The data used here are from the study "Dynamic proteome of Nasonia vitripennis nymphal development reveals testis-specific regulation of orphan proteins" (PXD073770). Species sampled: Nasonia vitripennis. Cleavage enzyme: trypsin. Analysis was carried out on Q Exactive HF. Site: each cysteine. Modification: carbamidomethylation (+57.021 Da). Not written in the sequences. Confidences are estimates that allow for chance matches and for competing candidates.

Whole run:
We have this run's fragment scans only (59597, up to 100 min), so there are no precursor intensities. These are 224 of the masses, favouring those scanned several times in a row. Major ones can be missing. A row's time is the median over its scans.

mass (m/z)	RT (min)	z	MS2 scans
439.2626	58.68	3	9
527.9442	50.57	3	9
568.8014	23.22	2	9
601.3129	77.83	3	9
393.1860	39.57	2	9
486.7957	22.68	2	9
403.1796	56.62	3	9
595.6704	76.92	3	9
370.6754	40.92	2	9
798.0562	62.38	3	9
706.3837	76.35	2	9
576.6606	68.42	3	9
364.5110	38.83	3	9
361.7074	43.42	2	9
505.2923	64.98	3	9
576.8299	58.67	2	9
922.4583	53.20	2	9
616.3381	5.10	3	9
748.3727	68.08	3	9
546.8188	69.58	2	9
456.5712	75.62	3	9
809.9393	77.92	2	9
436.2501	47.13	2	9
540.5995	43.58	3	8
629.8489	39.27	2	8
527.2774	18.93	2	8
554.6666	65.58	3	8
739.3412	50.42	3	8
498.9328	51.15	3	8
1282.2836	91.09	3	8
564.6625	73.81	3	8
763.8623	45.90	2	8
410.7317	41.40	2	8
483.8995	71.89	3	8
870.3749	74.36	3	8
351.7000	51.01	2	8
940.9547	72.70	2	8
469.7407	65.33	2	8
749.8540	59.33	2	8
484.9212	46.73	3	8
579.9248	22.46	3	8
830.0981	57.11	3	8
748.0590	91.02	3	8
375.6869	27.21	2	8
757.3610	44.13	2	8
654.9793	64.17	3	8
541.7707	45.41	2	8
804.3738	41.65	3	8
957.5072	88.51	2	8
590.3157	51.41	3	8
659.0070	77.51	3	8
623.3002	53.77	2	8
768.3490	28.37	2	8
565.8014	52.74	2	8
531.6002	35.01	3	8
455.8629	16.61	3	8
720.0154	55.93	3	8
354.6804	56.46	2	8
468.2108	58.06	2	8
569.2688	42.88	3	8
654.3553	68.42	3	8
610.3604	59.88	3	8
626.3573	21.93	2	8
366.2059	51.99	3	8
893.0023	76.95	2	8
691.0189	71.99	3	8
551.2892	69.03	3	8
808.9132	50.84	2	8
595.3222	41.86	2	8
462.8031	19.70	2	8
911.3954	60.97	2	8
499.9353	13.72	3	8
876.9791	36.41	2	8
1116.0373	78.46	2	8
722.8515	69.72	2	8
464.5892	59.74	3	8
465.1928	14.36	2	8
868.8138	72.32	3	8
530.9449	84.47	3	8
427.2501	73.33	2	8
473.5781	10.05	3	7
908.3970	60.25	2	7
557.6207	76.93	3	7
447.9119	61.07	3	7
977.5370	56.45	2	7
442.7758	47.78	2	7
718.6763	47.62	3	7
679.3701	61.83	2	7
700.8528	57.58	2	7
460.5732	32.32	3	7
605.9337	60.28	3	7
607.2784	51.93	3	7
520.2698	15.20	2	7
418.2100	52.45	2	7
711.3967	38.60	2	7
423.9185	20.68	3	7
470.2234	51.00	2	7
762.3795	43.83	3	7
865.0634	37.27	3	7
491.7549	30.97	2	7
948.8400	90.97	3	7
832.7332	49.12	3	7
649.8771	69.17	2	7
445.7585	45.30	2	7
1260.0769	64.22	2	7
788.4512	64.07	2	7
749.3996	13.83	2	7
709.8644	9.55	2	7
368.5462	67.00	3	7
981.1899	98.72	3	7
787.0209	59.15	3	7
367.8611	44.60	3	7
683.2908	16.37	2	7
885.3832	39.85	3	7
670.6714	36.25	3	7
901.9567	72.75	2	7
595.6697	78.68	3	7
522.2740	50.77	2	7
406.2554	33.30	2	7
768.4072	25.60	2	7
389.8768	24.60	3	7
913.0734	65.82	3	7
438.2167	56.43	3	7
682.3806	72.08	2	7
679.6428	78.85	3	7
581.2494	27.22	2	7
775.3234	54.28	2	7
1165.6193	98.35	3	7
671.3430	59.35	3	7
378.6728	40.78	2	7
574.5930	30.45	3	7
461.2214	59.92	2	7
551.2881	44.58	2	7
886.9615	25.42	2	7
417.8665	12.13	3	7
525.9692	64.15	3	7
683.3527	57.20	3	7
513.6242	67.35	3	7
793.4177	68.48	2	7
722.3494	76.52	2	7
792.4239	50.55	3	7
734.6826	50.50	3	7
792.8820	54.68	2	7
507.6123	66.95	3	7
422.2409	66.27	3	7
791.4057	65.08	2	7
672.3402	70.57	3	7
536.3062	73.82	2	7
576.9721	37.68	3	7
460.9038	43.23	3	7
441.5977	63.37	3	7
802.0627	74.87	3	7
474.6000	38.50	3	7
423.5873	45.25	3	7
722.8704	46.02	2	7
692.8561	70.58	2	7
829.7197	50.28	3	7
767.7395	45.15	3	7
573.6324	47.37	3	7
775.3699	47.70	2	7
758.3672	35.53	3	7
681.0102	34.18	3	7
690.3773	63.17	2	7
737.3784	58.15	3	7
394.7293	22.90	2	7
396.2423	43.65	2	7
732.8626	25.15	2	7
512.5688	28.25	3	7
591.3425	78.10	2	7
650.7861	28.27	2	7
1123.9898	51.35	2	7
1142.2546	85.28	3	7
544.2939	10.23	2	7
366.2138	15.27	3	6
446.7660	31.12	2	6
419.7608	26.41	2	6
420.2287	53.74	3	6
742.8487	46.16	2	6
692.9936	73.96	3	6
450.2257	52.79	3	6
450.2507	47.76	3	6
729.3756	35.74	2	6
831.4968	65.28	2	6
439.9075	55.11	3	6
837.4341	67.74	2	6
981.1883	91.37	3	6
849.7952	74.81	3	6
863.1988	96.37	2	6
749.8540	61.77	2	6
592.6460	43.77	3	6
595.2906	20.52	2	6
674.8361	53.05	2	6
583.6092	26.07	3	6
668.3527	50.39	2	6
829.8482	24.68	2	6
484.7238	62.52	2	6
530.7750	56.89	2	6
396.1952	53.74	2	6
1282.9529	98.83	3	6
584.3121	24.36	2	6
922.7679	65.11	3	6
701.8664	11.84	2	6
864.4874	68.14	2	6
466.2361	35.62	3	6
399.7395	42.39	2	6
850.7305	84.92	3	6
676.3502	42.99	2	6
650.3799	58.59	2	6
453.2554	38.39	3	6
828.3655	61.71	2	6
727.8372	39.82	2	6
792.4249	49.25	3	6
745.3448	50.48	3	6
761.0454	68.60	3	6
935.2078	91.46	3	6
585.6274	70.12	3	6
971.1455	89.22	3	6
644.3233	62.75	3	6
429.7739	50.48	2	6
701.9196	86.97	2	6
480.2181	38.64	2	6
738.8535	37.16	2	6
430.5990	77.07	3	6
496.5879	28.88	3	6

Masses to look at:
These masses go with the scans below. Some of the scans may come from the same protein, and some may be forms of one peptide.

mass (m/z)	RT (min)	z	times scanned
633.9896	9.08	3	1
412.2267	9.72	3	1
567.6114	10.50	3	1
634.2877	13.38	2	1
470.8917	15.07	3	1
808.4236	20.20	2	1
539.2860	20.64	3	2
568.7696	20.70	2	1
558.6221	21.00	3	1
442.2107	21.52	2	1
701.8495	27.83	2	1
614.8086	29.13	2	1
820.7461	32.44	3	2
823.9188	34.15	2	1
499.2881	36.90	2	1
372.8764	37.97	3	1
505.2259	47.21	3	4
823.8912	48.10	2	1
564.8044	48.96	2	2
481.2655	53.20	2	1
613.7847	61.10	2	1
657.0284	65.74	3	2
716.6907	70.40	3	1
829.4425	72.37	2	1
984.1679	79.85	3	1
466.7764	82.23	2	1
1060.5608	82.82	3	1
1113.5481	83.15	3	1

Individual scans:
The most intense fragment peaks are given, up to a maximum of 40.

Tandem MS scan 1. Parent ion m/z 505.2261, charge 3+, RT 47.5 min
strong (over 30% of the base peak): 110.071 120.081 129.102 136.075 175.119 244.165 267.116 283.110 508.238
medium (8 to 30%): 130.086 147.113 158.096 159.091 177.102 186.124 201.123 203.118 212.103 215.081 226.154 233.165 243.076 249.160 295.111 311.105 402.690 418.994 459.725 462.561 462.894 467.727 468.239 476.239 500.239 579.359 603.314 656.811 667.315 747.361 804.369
Best candidate: unidentified

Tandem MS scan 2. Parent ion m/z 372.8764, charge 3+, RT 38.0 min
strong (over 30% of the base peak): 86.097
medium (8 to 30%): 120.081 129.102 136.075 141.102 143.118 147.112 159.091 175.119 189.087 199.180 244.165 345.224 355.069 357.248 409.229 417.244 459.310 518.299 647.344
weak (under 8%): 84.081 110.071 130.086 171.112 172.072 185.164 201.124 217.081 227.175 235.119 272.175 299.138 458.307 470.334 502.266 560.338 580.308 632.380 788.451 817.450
Best candidate: LWGLESQKR
Est. probability: 99%
Source protein: SUMO-activating enzyme subunit 1 (100123459, A0A7M7LJV1)
Peak identities: imm K-NH3 at 84.081, imm L/I at 86.097, imm W at 159.091, y1 at 175.119, a2 at 272.175, y7++ at 409.229, y8++ at 502.266, y4 at 518.299, y5 at 647.344, y7 at 817.450

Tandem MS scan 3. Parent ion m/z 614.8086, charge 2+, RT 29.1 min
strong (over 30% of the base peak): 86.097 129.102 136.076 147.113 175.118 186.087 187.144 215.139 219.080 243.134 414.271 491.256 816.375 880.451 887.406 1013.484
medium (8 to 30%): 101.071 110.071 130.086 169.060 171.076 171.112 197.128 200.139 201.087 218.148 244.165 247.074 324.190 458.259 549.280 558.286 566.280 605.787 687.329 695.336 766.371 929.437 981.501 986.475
Best candidate: ELVAEEAENPK
Est. probability: 99%
Source protein: Talin-1 (A0A7M7H5R8)
Peak identities: imm L/I at 86.097, y1-H2O at 129.102, y1-NH3 at 130.086, y1 at 147.113, a2 at 215.139, b2 at 243.134, y2 at 244.165, b3-H2O at 324.190, y5 at 558.286, y6 at 687.329, y7 at 816.375, y8 at 887.406, y9 at 986.475

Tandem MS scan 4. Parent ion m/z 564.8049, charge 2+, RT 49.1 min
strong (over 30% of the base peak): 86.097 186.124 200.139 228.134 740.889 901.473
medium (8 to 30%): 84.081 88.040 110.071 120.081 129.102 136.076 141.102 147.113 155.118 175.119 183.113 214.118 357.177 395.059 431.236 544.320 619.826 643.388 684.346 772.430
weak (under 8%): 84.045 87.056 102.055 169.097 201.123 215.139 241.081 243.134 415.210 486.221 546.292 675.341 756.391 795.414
Best candidate: NIEEVIAQGR
Est. probability: 99%
Source protein: Large ribosomal subunit protein P2 (100118234, A0A7M7R037)
Peak identities: imm E-H2O at 84.045, imm L/I at 86.097, a1 at 87.056, imm E at 102.055, y1 at 175.119, a2 at 200.139, int(IE-CO) at 215.139, b2 at 228.134, int(IE) at 243.134, b3 at 357.177, y4 at 431.236, b4 at 486.221, y5 at 544.320, y6 at 643.388, y7 at 772.430, y8 at 901.473

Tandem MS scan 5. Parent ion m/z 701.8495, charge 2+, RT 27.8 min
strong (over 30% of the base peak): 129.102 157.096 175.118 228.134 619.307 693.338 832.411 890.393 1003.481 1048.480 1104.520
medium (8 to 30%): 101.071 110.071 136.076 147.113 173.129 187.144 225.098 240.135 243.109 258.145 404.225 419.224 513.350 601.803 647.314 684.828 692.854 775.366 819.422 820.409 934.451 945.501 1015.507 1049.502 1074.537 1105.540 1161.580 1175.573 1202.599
Best candidate: GVAATIDQQDTQR
Est. probability: 99%
Source protein: Talin-1 (A0A7M7H5R8)
Peak identities: imm Q at 101.071, a2 at 129.102, b2 at 157.096, y1 at 175.118, b3 at 228.134, y3 at 404.225, y5 at 647.314, prec-H2O++ at 692.854, prec-NH3++ at 693.338, y6 at 775.366, y7 at 890.393, y8 at 1003.481, y9 at 1104.520, y10 at 1175.573
Probably co-isolated: SLGAEISEEKSPR, 2+, precursor 701.86. Ions: b3 at 258.145, y7 at 832.411, y8 at 945.501, y9 at 1074.537, y11 at 1202.599

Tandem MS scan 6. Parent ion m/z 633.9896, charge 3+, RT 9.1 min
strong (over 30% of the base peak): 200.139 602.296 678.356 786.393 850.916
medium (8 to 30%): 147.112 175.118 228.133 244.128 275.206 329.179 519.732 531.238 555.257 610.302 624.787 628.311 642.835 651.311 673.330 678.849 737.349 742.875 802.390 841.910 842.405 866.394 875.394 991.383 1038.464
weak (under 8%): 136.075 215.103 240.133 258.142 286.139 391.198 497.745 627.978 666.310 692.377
Best candidate: AKESEAGQHNRPSVPHR
Est. probability: 90%
Source protein: Mitogen-activated protein kinase kinase kinase kinase (A0A7M7G4Y6)
Peak identities: y1 at 175.118, b2 at 200.139, int(KE-H2O) at 240.133, int(KE) at 258.142, b3 at 329.179, prec-H2O+++ at 627.978, prec-NH3+++ at 628.311, y11++ at 642.835, y12++ at 678.356, y6 at 692.377, b14-H2O++ at 737.349, y13++ at 742.875, y14++ at 786.393, y15-H2O++ at 841.910, y15-NH3++ at 842.405, y15++ at 850.916

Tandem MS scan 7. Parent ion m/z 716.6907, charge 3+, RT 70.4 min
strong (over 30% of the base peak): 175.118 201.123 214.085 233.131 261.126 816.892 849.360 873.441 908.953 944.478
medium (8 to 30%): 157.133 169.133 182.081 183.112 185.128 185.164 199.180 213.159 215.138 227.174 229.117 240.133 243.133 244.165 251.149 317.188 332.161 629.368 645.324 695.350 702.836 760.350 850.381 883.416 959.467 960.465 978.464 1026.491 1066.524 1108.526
Best candidate: M(+15.99)IAALLDDESSGDRLLDAAR
Est. probability: 90%
Source protein: Talin-1 (A0A7M7H5R8)
Peak identities: int(IA-CO) at 157.133, y1 at 175.118, int(IA) at 185.128, int(LL-CO) at 199.180, int(LD-CO) at 201.123, int(LL) at 227.174, int(LD) at 229.117, a2 at 233.131, b2 at 261.126, y3 at 317.188, b3 at 332.161, b6 at 629.368, y12++ at 645.324, y13++ at 702.836, y14++ at 760.350, y15++ at 816.892, y16++ at 873.441, y17++ at 908.953, y18++ at 944.478, b19-H2O++ at 978.464

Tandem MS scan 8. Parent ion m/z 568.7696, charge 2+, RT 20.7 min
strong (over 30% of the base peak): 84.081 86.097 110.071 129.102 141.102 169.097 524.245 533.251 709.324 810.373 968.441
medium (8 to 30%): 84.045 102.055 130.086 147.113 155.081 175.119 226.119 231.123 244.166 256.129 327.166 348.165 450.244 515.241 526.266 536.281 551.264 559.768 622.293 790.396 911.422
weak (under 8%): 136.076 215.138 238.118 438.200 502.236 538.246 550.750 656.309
Best candidate: APGTTSGDFQR
Est. probability: 99%
Source protein: Mitogen-activated protein kinase kinase kinase kinase (A0A7M7G4Y6)
Peak identities: imm Q-NH3 at 84.045, a2 at 141.102, int(PG) at 155.081, b2 at 169.097, y1 at 175.119, b3 at 226.119, int(PGT-H2O) at 238.118, int(PGT) at 256.129, b4 at 327.166, y3 at 450.244, b6 at 515.241, y10-H2O++ at 524.245, y10++ at 533.251, prec-H2O++ at 559.768, y5 at 622.293, y6 at 709.324, y7 at 810.373, y8 at 911.422, y9 at 968.441

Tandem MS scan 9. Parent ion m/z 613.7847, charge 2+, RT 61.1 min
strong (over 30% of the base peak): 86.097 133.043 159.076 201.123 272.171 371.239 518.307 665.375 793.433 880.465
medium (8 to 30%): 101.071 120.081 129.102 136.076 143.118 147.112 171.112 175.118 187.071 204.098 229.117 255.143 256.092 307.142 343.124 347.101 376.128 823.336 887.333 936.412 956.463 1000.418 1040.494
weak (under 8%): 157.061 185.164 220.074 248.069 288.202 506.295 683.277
Best candidate: DACSQFFVPR
Est. probability: 99%
Source protein: SUMO-activating enzyme subunit 1 (100123459, A0A7M7LJV1)
Peak identities: imm Q at 101.071, imm F at 120.081, imm C(cam) at 133.043, a2 at 159.076, y1 at 175.118, b2 at 187.071, int(CS-CO) at 220.074, int(CS) at 248.069, y2-NH3 at 255.143, y2 at 272.171, b3 at 347.101, y3 at 371.239, int(CSQ) at 376.128, y4 at 518.307, y5 at 665.375, y6 at 793.433, y7 at 880.465, y8 at 1040.494

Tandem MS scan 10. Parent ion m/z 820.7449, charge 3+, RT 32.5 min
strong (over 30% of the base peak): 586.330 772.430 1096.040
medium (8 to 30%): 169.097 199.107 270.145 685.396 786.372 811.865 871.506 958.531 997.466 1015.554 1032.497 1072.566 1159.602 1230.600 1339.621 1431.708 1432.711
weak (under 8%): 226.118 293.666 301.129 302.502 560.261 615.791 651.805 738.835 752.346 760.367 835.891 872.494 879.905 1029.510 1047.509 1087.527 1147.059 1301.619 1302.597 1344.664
Best candidate: APTPPSNHQVSGGASGGSVSVPVSQR
Est. probability: 99%
Source protein: Mitogen-activated protein kinase kinase kinase kinase (A0A7M7G4Y6)
Peak identities: b2 at 169.097, int(PT) at 199.107, b3 at 270.145, y5++ at 293.666, y5 at 586.330, b13++ at 615.791, y6 at 685.396, y7 at 772.430, b18-H2O++ at 786.372, b19-H2O++ at 835.891, y8 at 871.506, b20-NH3++ at 879.905, y9 at 958.531, y10 at 1015.554, b10 at 1029.510, y22++ at 1047.509, y11 at 1072.566, y23-NH3++ at 1087.527, y23++ at 1096.040, y12 at 1159.602, b13 at 1230.600, b14 at 1301.619, y15 at 1344.664, y16 at 1431.708, y16 iso1 at 1432.711

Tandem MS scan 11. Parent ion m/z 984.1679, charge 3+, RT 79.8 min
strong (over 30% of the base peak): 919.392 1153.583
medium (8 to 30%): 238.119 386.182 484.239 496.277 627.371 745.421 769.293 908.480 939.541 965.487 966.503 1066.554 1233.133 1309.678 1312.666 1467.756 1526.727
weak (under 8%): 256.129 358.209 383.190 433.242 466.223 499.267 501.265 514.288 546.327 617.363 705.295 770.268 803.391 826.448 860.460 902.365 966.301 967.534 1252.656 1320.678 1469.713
Best candidate: unidentified

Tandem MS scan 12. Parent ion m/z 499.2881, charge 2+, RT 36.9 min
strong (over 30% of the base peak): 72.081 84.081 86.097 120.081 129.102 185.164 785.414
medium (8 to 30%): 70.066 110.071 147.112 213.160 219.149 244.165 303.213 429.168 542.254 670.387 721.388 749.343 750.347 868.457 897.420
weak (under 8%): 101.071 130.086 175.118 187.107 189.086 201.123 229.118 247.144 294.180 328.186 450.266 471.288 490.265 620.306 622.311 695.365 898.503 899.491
Best candidate: VLDAQNLPK
Est. probability: 99%
Source protein: SUMO-activating enzyme subunit 1 (100123459, A0A7M7LJV1)
Peak identities: imm P at 70.066, imm V at 72.081, imm K-NH3 at 84.081, imm L/I at 86.097, imm Q at 101.071, y1-H2O at 129.102, y1-NH3 at 130.086, y1 at 147.112, a2 at 185.164, int(LD-CO) at 201.123, b2 at 213.160, int(LD) at 229.118, y2 at 244.165, b3 at 328.186, y4 at 471.288, y6 at 670.387, y7 at 785.414, y8 at 898.503

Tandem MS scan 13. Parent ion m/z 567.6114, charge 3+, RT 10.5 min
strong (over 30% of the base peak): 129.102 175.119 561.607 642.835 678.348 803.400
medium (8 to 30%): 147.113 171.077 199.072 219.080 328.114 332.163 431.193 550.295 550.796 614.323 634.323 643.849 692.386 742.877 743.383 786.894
Relative to scan 6, the neutral mass is about 199.13 Da lighter. Shared peaks include scan 6's y1, y6, y11++, y12++ and y13++.
Best candidate: ESEAGQHNRPSVPHR
Est. probability: 99%
Source protein: Mitogen-activated protein kinase kinase kinase kinase (A0A7M7G4Y6)
Peak identities: y1 at 175.119, b2-H2O at 199.072, b3-H2O at 328.114, y9++ at 550.295, y9++ iso1 at 550.796, prec-H2O+++ at 561.607, y10++ at 614.323, y11-NH3++ at 634.323, y11++ at 642.835, y12++ at 678.348, y6 at 692.386, y13++ at 742.877, y13++ iso1 at 743.383

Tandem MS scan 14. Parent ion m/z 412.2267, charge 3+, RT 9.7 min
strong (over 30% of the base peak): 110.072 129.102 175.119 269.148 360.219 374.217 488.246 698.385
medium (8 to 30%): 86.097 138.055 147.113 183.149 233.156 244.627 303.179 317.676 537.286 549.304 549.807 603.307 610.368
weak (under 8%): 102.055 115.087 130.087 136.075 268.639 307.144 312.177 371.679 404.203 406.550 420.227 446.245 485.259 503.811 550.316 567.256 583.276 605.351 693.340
Best candidate: HKRDPLPSER
Est. probability: 99%
Source protein: SUMO-activating enzyme subunit 1 (100123459, A0A7M7LJV1)
Peak identities: imm L/I at 86.097, imm E at 102.055, imm H at 110.072, y1 at 175.119, y4++ at 244.627, b4++ at 269.148, b5++ at 317.676, b6++ at 374.217, prec-NH3+++ at 406.550, y8++ at 485.259, y4 at 488.246, b4 at 537.286, y9++ at 549.304, y9++ iso1 at 549.807, y6 at 698.385

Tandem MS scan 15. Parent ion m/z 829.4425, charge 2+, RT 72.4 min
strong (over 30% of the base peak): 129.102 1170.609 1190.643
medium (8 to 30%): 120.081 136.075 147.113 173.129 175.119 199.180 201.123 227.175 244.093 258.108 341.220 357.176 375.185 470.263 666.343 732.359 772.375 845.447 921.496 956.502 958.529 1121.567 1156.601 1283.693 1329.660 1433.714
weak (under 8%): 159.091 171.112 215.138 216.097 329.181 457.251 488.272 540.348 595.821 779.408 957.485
Best candidate: TSSVLPDLLTSSPGQR
Est. probability: 90%
Source protein: Mitogen-activated protein kinase kinase kinase kinase (A0A7M7G4Y6)
Peak identities: y1 at 175.119, int(LL-CO) at 199.180, int(LT) at 215.138, int(LL) at 227.175, b3-H2O at 258.108, b4-H2O at 357.176, b4 at 375.185, y4 at 457.251, b5-H2O at 470.263, b5 at 488.272, y7 at 732.359, y8 at 845.447, y9 at 958.529, y11 at 1170.609, y12 at 1283.693

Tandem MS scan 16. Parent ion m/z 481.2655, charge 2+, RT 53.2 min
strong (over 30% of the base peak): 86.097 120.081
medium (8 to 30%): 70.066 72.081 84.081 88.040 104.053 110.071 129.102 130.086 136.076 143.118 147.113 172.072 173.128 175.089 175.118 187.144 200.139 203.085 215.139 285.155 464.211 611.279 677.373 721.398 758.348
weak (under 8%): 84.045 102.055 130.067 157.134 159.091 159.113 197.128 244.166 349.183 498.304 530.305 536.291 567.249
Best candidate: NGIFNLQR
Est. probability: 99%
Source protein: F-box domain-containing protein (A0A7M7J4H0)
Peak identities: imm Q-NH3 at 84.045, imm L/I at 86.097, imm F at 120.081, b2 at 172.072, y1 at 175.118, b3 at 285.155, y4 at 530.305, y5 at 677.373

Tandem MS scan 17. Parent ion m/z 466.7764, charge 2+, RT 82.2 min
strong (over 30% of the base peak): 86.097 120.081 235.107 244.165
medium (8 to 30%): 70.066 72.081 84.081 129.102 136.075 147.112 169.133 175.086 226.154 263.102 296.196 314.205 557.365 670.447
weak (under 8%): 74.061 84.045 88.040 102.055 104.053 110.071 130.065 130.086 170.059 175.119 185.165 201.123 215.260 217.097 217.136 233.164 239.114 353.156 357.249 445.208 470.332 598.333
Best candidate: DFISLLPK
Est. probability: 99%
Source protein: F-box domain-containing protein (A0A7M7J4H0)
Peak identities: imm P at 70.066, imm K-NH3 at 84.081, imm L/I at 86.097, a1 at 88.040, imm F at 120.081, y1-H2O at 129.102, y1-NH3 at 130.086, y1 at 147.112, int(IS) at 201.123, y2-H2O at 226.154, a2 at 235.107, y2 at 244.165, b2 at 263.102, int(ISL-H2O) at 296.196, int(ISL) at 314.205, y3 at 357.249, b4-H2O at 445.208, y4 at 470.332, y5 at 557.365, y6 at 670.447

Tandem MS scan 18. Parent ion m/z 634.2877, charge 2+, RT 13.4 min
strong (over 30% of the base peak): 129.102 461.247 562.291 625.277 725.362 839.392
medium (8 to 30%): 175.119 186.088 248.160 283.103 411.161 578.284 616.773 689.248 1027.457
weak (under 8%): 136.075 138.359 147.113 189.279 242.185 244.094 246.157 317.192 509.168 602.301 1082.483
Best candidate: QGNENYTGSAAR
Est. probability: 99%
Source protein: Talin-1 (A0A7M7H5R8)
Peak identities: imm Y at 136.075, y1 at 175.119, b2 at 186.088, int(NE) at 244.094, y2 at 246.157, b3-NH3 at 283.103, y3 at 317.192, b4-H2O at 411.161, y5 at 461.247, y6 at 562.291, prec-H2O++ at 625.277, b6-NH3 at 689.248, y7 at 725.362, y8 at 839.392, y10 at 1082.483

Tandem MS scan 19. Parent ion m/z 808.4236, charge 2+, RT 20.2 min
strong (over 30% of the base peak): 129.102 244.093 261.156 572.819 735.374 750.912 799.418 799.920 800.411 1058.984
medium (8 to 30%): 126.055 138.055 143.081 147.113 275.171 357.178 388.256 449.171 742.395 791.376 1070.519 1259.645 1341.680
Best candidate: DQIDKNRAEASLQK
Est. probability: 99%
Source protein: SUMO-activating enzyme subunit 1 (100123459, A0A7M7LJV1)
Peak identities: y1-H2O at 129.102, y1 at 147.113, b2 at 244.093, y2 at 275.171, b3 at 357.178, y3 at 388.256, y10++ at 572.819, b13++ at 735.374, y13-NH3++ at 742.395, y13++ at 750.912, prec-H2O++ at 799.418, prec-NH3++ at 799.920, b9 at 1070.519, b12 at 1341.680

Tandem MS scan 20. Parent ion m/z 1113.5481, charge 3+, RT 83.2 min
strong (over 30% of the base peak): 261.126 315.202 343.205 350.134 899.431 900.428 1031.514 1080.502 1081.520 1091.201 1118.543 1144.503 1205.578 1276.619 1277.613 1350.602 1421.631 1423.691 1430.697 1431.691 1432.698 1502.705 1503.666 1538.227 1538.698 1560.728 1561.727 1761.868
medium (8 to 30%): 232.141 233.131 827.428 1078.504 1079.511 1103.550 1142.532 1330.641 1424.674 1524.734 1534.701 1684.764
Best candidate: CVEATKPLLEAVDNLCTFASSPEFTNQPAK isolated at M+1
Est. probability: 90%
Source protein: Talin-1 (A0A7M7H5R8)
Peak identities: y3 at 315.202, b15++ at 827.428, y16++ at 899.431, y9 at 1031.514, y10 at 1118.543, y11 at 1205.578, y12 at 1276.619, y12 iso1 at 1277.613, y13 at 1423.691, y26-H2O++ at 1430.697, y14 at 1524.734, b28++ at 1560.728, y15 at 1684.764

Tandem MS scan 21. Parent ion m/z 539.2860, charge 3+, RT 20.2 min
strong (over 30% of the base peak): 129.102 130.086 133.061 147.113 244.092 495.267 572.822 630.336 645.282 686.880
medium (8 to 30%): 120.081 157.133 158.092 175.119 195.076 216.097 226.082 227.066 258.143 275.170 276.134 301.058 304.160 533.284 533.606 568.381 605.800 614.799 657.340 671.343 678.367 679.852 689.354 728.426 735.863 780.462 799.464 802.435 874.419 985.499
Same neutral mass as scan 19, at another charge and at about the same time. Recurring here: scan 19's b2, y1, y2 and y10++.
Best candidate: DQIDKNRAEASLQK
Est. probability: 90%
Source protein: SUMO-activating enzyme subunit 1 (100123459, A0A7M7LJV1)
Peak identities: y1-H2O at 129.102, y1-NH3 at 130.086, y1 at 147.113, a2 at 216.097, b2-H2O at 226.082, b2-NH3 at 227.066, b2 at 244.092, y2-NH3 at 258.143, y2 at 275.170, prec-H2O+++ at 533.284, prec-NH3+++ at 533.606, y10++ at 572.822, b11-H2O++ at 605.800, b11++ at 614.799, y11++ at 630.336, b12++ at 671.343, y12-NH3++ at 678.367, y12++ at 686.880

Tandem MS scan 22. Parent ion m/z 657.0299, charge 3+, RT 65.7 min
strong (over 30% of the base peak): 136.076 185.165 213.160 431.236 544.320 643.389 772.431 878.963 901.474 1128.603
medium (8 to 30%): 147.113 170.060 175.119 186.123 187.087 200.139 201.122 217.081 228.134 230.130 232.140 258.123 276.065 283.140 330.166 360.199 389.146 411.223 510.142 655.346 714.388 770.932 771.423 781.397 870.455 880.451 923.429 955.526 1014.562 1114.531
Relative to scan 4, the neutral mass is about 840.47 Da heavier. The peaks in common include scan 4's y1, y4, y5, y6, y7 and y8.
Best candidate: VISELNGKNIEEVIAQGR
Est. probability: 99%
Source protein: Large ribosomal subunit protein P2 (100118234, A0A7M7R037)
Peak identities: y1 at 175.119, a2 at 185.165, int(GK) at 186.123, int(LN-CO) at 200.139, int(IS) at 201.122, b2 at 213.160, int(SE) at 217.081, int(LN) at 228.134, y2 at 232.140, int(ISE) at 330.166, y3 at 360.199, b4-H2O at 411.223, y4 at 431.236, y5 at 544.320, y6 at 643.389, y13++ at 714.388, y14++ at 770.932, y7 at 772.431, y16-NH3++ at 870.455, y16++ at 878.963, y8 at 901.474, b9 at 955.526, y9 at 1014.562, y10 at 1128.603

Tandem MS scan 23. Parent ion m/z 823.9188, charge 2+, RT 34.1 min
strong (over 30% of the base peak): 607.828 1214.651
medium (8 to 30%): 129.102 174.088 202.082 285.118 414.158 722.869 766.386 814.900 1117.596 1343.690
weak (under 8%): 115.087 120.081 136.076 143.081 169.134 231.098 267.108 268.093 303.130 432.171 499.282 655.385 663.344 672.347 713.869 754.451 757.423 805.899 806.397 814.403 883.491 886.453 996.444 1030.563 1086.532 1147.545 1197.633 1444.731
Best candidate: unknown
Seems to contain ions of: NSTEPSFEVRPTGPK, 2+, precursor 823.41. Ions: b2 at 202.082, b3 at 303.130, b4 at 432.171, y6 at 655.385, y7 at 754.451, y9 at 1030.563, y10 at 1117.596, b10 at 1147.545, y11 at 1214.651, y12 at 1343.690

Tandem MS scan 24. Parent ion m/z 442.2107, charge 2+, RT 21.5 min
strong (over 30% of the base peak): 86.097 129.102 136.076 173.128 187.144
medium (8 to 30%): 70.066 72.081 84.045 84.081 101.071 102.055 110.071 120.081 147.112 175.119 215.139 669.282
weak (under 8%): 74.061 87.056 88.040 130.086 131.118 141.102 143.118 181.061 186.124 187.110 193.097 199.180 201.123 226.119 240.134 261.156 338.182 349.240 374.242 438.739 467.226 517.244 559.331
Best candidate: TISDEYR
Est. probability: 98%
Source protein: Mitogen-activated protein kinase kinase kinase kinase (A0A7M7G4Y6)
Peak identities: a1 at 74.061, imm E-H2O at 84.045, imm L/I at 86.097, imm D at 88.040, imm E at 102.055, imm Y at 136.076, int(IS-CO) at 173.128, y1 at 175.119, a2 at 187.144, int(IS) at 201.123, b2 at 215.139, y2 at 338.182, y3 at 467.226, y5 at 669.282

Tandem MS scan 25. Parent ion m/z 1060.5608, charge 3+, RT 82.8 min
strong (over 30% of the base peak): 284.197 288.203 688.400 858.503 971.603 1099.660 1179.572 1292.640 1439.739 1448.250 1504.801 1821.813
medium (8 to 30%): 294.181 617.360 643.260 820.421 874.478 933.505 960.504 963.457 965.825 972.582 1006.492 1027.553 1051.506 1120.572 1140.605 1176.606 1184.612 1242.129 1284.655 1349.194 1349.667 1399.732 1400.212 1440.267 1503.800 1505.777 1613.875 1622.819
Best candidate: AVLPTITDQSSAMHLNNSAQQLGLALTDLR isolated at M+1
Est. probability: 99%
Source protein: Talin-1 (A0A7M7H5R8)
Peak identities: b3 at 284.197, y2 at 288.203, y5 at 617.360, y6 at 688.400, y8 at 858.503, y27+++ at 965.825, y9 at 971.603, y10 at 1099.660, y21++ at 1120.572, b12 at 1184.612, y23++ at 1242.129, y24++ at 1292.640, y25++ at 1349.194, y26++ at 1399.732, y27-NH3++ at 1439.739, y27++ at 1448.250, y28++ at 1504.801, y15 at 1613.875

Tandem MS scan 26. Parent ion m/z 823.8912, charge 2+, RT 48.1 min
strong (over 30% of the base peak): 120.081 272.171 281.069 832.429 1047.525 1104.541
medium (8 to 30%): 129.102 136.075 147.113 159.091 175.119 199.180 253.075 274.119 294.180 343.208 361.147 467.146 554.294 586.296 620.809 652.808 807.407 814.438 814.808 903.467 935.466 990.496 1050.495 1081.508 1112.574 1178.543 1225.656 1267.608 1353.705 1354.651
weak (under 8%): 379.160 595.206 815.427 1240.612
Best candidate: GSFSYGGSAPYSAAAPR isolated at M+1
Est. probability: 99%
Source protein: Annexin (A0A7M7QZF3)
Peak identities: imm F at 120.081, imm Y at 136.075, y1 at 175.119, y2 at 272.171, b3-H2O at 274.119, y3 at 343.208, b4-H2O at 361.147, b4 at 379.160, y8 at 832.429, y9 at 903.467, y10 at 990.496, y11 at 1047.525, y12 at 1104.541, y13 at 1267.608

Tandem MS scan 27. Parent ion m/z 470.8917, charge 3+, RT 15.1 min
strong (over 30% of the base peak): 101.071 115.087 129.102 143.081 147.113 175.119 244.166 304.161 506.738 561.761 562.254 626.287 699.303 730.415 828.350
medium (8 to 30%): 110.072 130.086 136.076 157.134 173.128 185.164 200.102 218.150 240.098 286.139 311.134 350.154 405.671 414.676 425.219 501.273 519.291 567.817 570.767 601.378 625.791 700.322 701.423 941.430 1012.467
Best candidate: AAQQAIEHEEER
Est. probability: 99%
Source protein: Talin-1 (A0A7M7H5R8)
Peak identities: imm Q at 101.071, imm H at 110.072, a2 at 115.087, b2 at 143.081, y1 at 175.119, int(AQ) at 200.102, y2 at 304.161, y5++ at 350.154, y6-H2O++ at 405.671, y6++ at 414.676, b8++ at 425.219, y8++ at 506.738, y9-H2O++ at 561.761, y9++ at 570.767, y10-H2O++ at 625.791, y10-NH3++ at 626.287, y5 at 699.303, y6 at 828.350, y7 at 941.430, y8 at 1012.467

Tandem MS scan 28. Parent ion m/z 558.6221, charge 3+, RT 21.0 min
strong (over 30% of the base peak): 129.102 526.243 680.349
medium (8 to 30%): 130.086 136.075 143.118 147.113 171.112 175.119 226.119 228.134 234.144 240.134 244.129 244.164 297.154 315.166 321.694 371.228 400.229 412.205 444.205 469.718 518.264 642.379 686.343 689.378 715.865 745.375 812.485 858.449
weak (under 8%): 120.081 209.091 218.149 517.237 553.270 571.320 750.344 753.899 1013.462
Best candidate: DKAPGQKECEIAISK
Est. probability: 90%
Source protein: Talin-1 (A0A7M7H5R8)
Peak identities: y1-H2O at 129.102, y1-NH3 at 130.086, y1 at 147.113, b2-H2O at 226.119, y2 at 234.144, b2 at 244.129, b3-H2O at 297.154, b3 at 315.166, y6-H2O++ at 321.694, y6-H2O at 642.379, y12++ at 680.349, y13++ at 715.865

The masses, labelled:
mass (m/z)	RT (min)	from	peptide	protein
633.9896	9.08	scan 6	AKESEAGQHNRPSVPHR	Mitogen-activated protein kinase kinase kinase kinase (A0A7M7G4Y6)
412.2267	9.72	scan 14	HKRDPLPSER	SUMO-activating enzyme subunit 1 (A0A7M7LJV1)
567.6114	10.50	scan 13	ESEAGQHNRPSVPHR	Mitogen-activated protein kinase kinase kinase kinase (A0A7M7G4Y6)
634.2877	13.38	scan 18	QGNENYTGSAAR	Talin-1 (A0A7M7H5R8)
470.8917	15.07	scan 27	AAQQAIEHEEER	Talin-1 (A0A7M7H5R8)
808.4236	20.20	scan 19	DQIDKNRAEASLQK	SUMO-activating enzyme subunit 1 (A0A7M7LJV1)
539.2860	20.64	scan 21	DQIDKNRAEASLQK	SUMO-activating enzyme subunit 1 (A0A7M7LJV1)
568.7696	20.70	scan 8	APGTTSGDFQR	Mitogen-activated protein kinase kinase kinase kinase (A0A7M7G4Y6)
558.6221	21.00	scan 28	DKAPGQKECEIAISK	Talin-1 (A0A7M7H5R8)
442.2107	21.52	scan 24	TISDEYR	Mitogen-activated protein kinase kinase kinase kinase (A0A7M7G4Y6)
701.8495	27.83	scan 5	GVAATIDQQDTQR	Talin-1 (A0A7M7H5R8)
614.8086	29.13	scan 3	ELVAEEAENPK	Talin-1 (A0A7M7H5R8)
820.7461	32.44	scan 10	APTPPSNHQVSGGASGGSVSVPVSQR	Mitogen-activated protein kinase kinase kinase kinase (A0A7M7G4Y6)
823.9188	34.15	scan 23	no label	-
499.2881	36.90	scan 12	VLDAQNLPK	SUMO-activating enzyme subunit 1 (A0A7M7LJV1)
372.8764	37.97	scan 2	LWGLESQKR	SUMO-activating enzyme subunit 1 (A0A7M7LJV1)
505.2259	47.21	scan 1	no label	-
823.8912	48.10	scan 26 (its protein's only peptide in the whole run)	GSFSYGGSAPYSAAAPR isolated at M+1	Annexin (A0A7M7QZF3) (rests on one peptide)
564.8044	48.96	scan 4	NIEEVIAQGR	Large ribosomal subunit protein P2 (A0A7M7R037)
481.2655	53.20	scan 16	NGIFNLQR	F-box domain-containing protein (A0A7M7J4H0)
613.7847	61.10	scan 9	DACSQFFVPR	SUMO-activating enzyme subunit 1 (A0A7M7LJV1)
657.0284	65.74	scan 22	VISELNGKNIEEVIAQGR	Large ribosomal subunit protein P2 (A0A7M7R037)
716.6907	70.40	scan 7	M(+15.99)IAALLDDESSGDRLLDAAR	Talin-1 (A0A7M7H5R8)
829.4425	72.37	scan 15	TSSVLPDLLTSSPGQR	Mitogen-activated protein kinase kinase kinase kinase (A0A7M7G4Y6)
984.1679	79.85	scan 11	no label	-
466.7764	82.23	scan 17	DFISLLPK	F-box domain-containing protein (A0A7M7J4H0)
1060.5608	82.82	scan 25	AVLPTITDQSSAMHLNNSAQQLGLALTDLR isolated at M+1	Talin-1 (A0A7M7H5R8)
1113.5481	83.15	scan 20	CVEATKPLLEAVDNLCTFASSPEFTNQPAK isolated at M+1	Talin-1 (A0A7M7H5R8)

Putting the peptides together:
- Scans 2, 9, 12, 14, 19 and 21: 5 peptides of SUMO-activating enzyme subunit 1 (100123459, A0A7M7LJV1). These scans cover residues 24-32, 74-97, 216-224 and 242-251 of its 330 residues.
- Scans 3, 5, 7, 18, 20, 25, 27 and 28: 8 peptides of Talin-1 (A0A7M7H5R8). These scans cover residues 135-145, 616-635, 1029-1058, 1134-1145, 1160-1172, 1579-1608, 1674-1688 and 2495-2506 of its 2825 residues.
- Scans 4 and 22: 2 peptides of Large ribosomal subunit protein P2 (100118234, A0A7M7R037). These scans cover residues 42-59 of its 113 residues.
- Scans 6, 8, 10, 13, 15 and 24: 6 peptides of Mitogen-activated protein kinase kinase kinase kinase (A0A7M7G4Y6). These scans cover residues 388-404, 432-457, 553-563, 571-586 and 590-596 of its 971 residues.
- Scans 16 and 17: 2 peptides of F-box domain-containing protein (A0A7M7J4H0). These scans cover residues 124-131 and 232-239 of its 566 residues.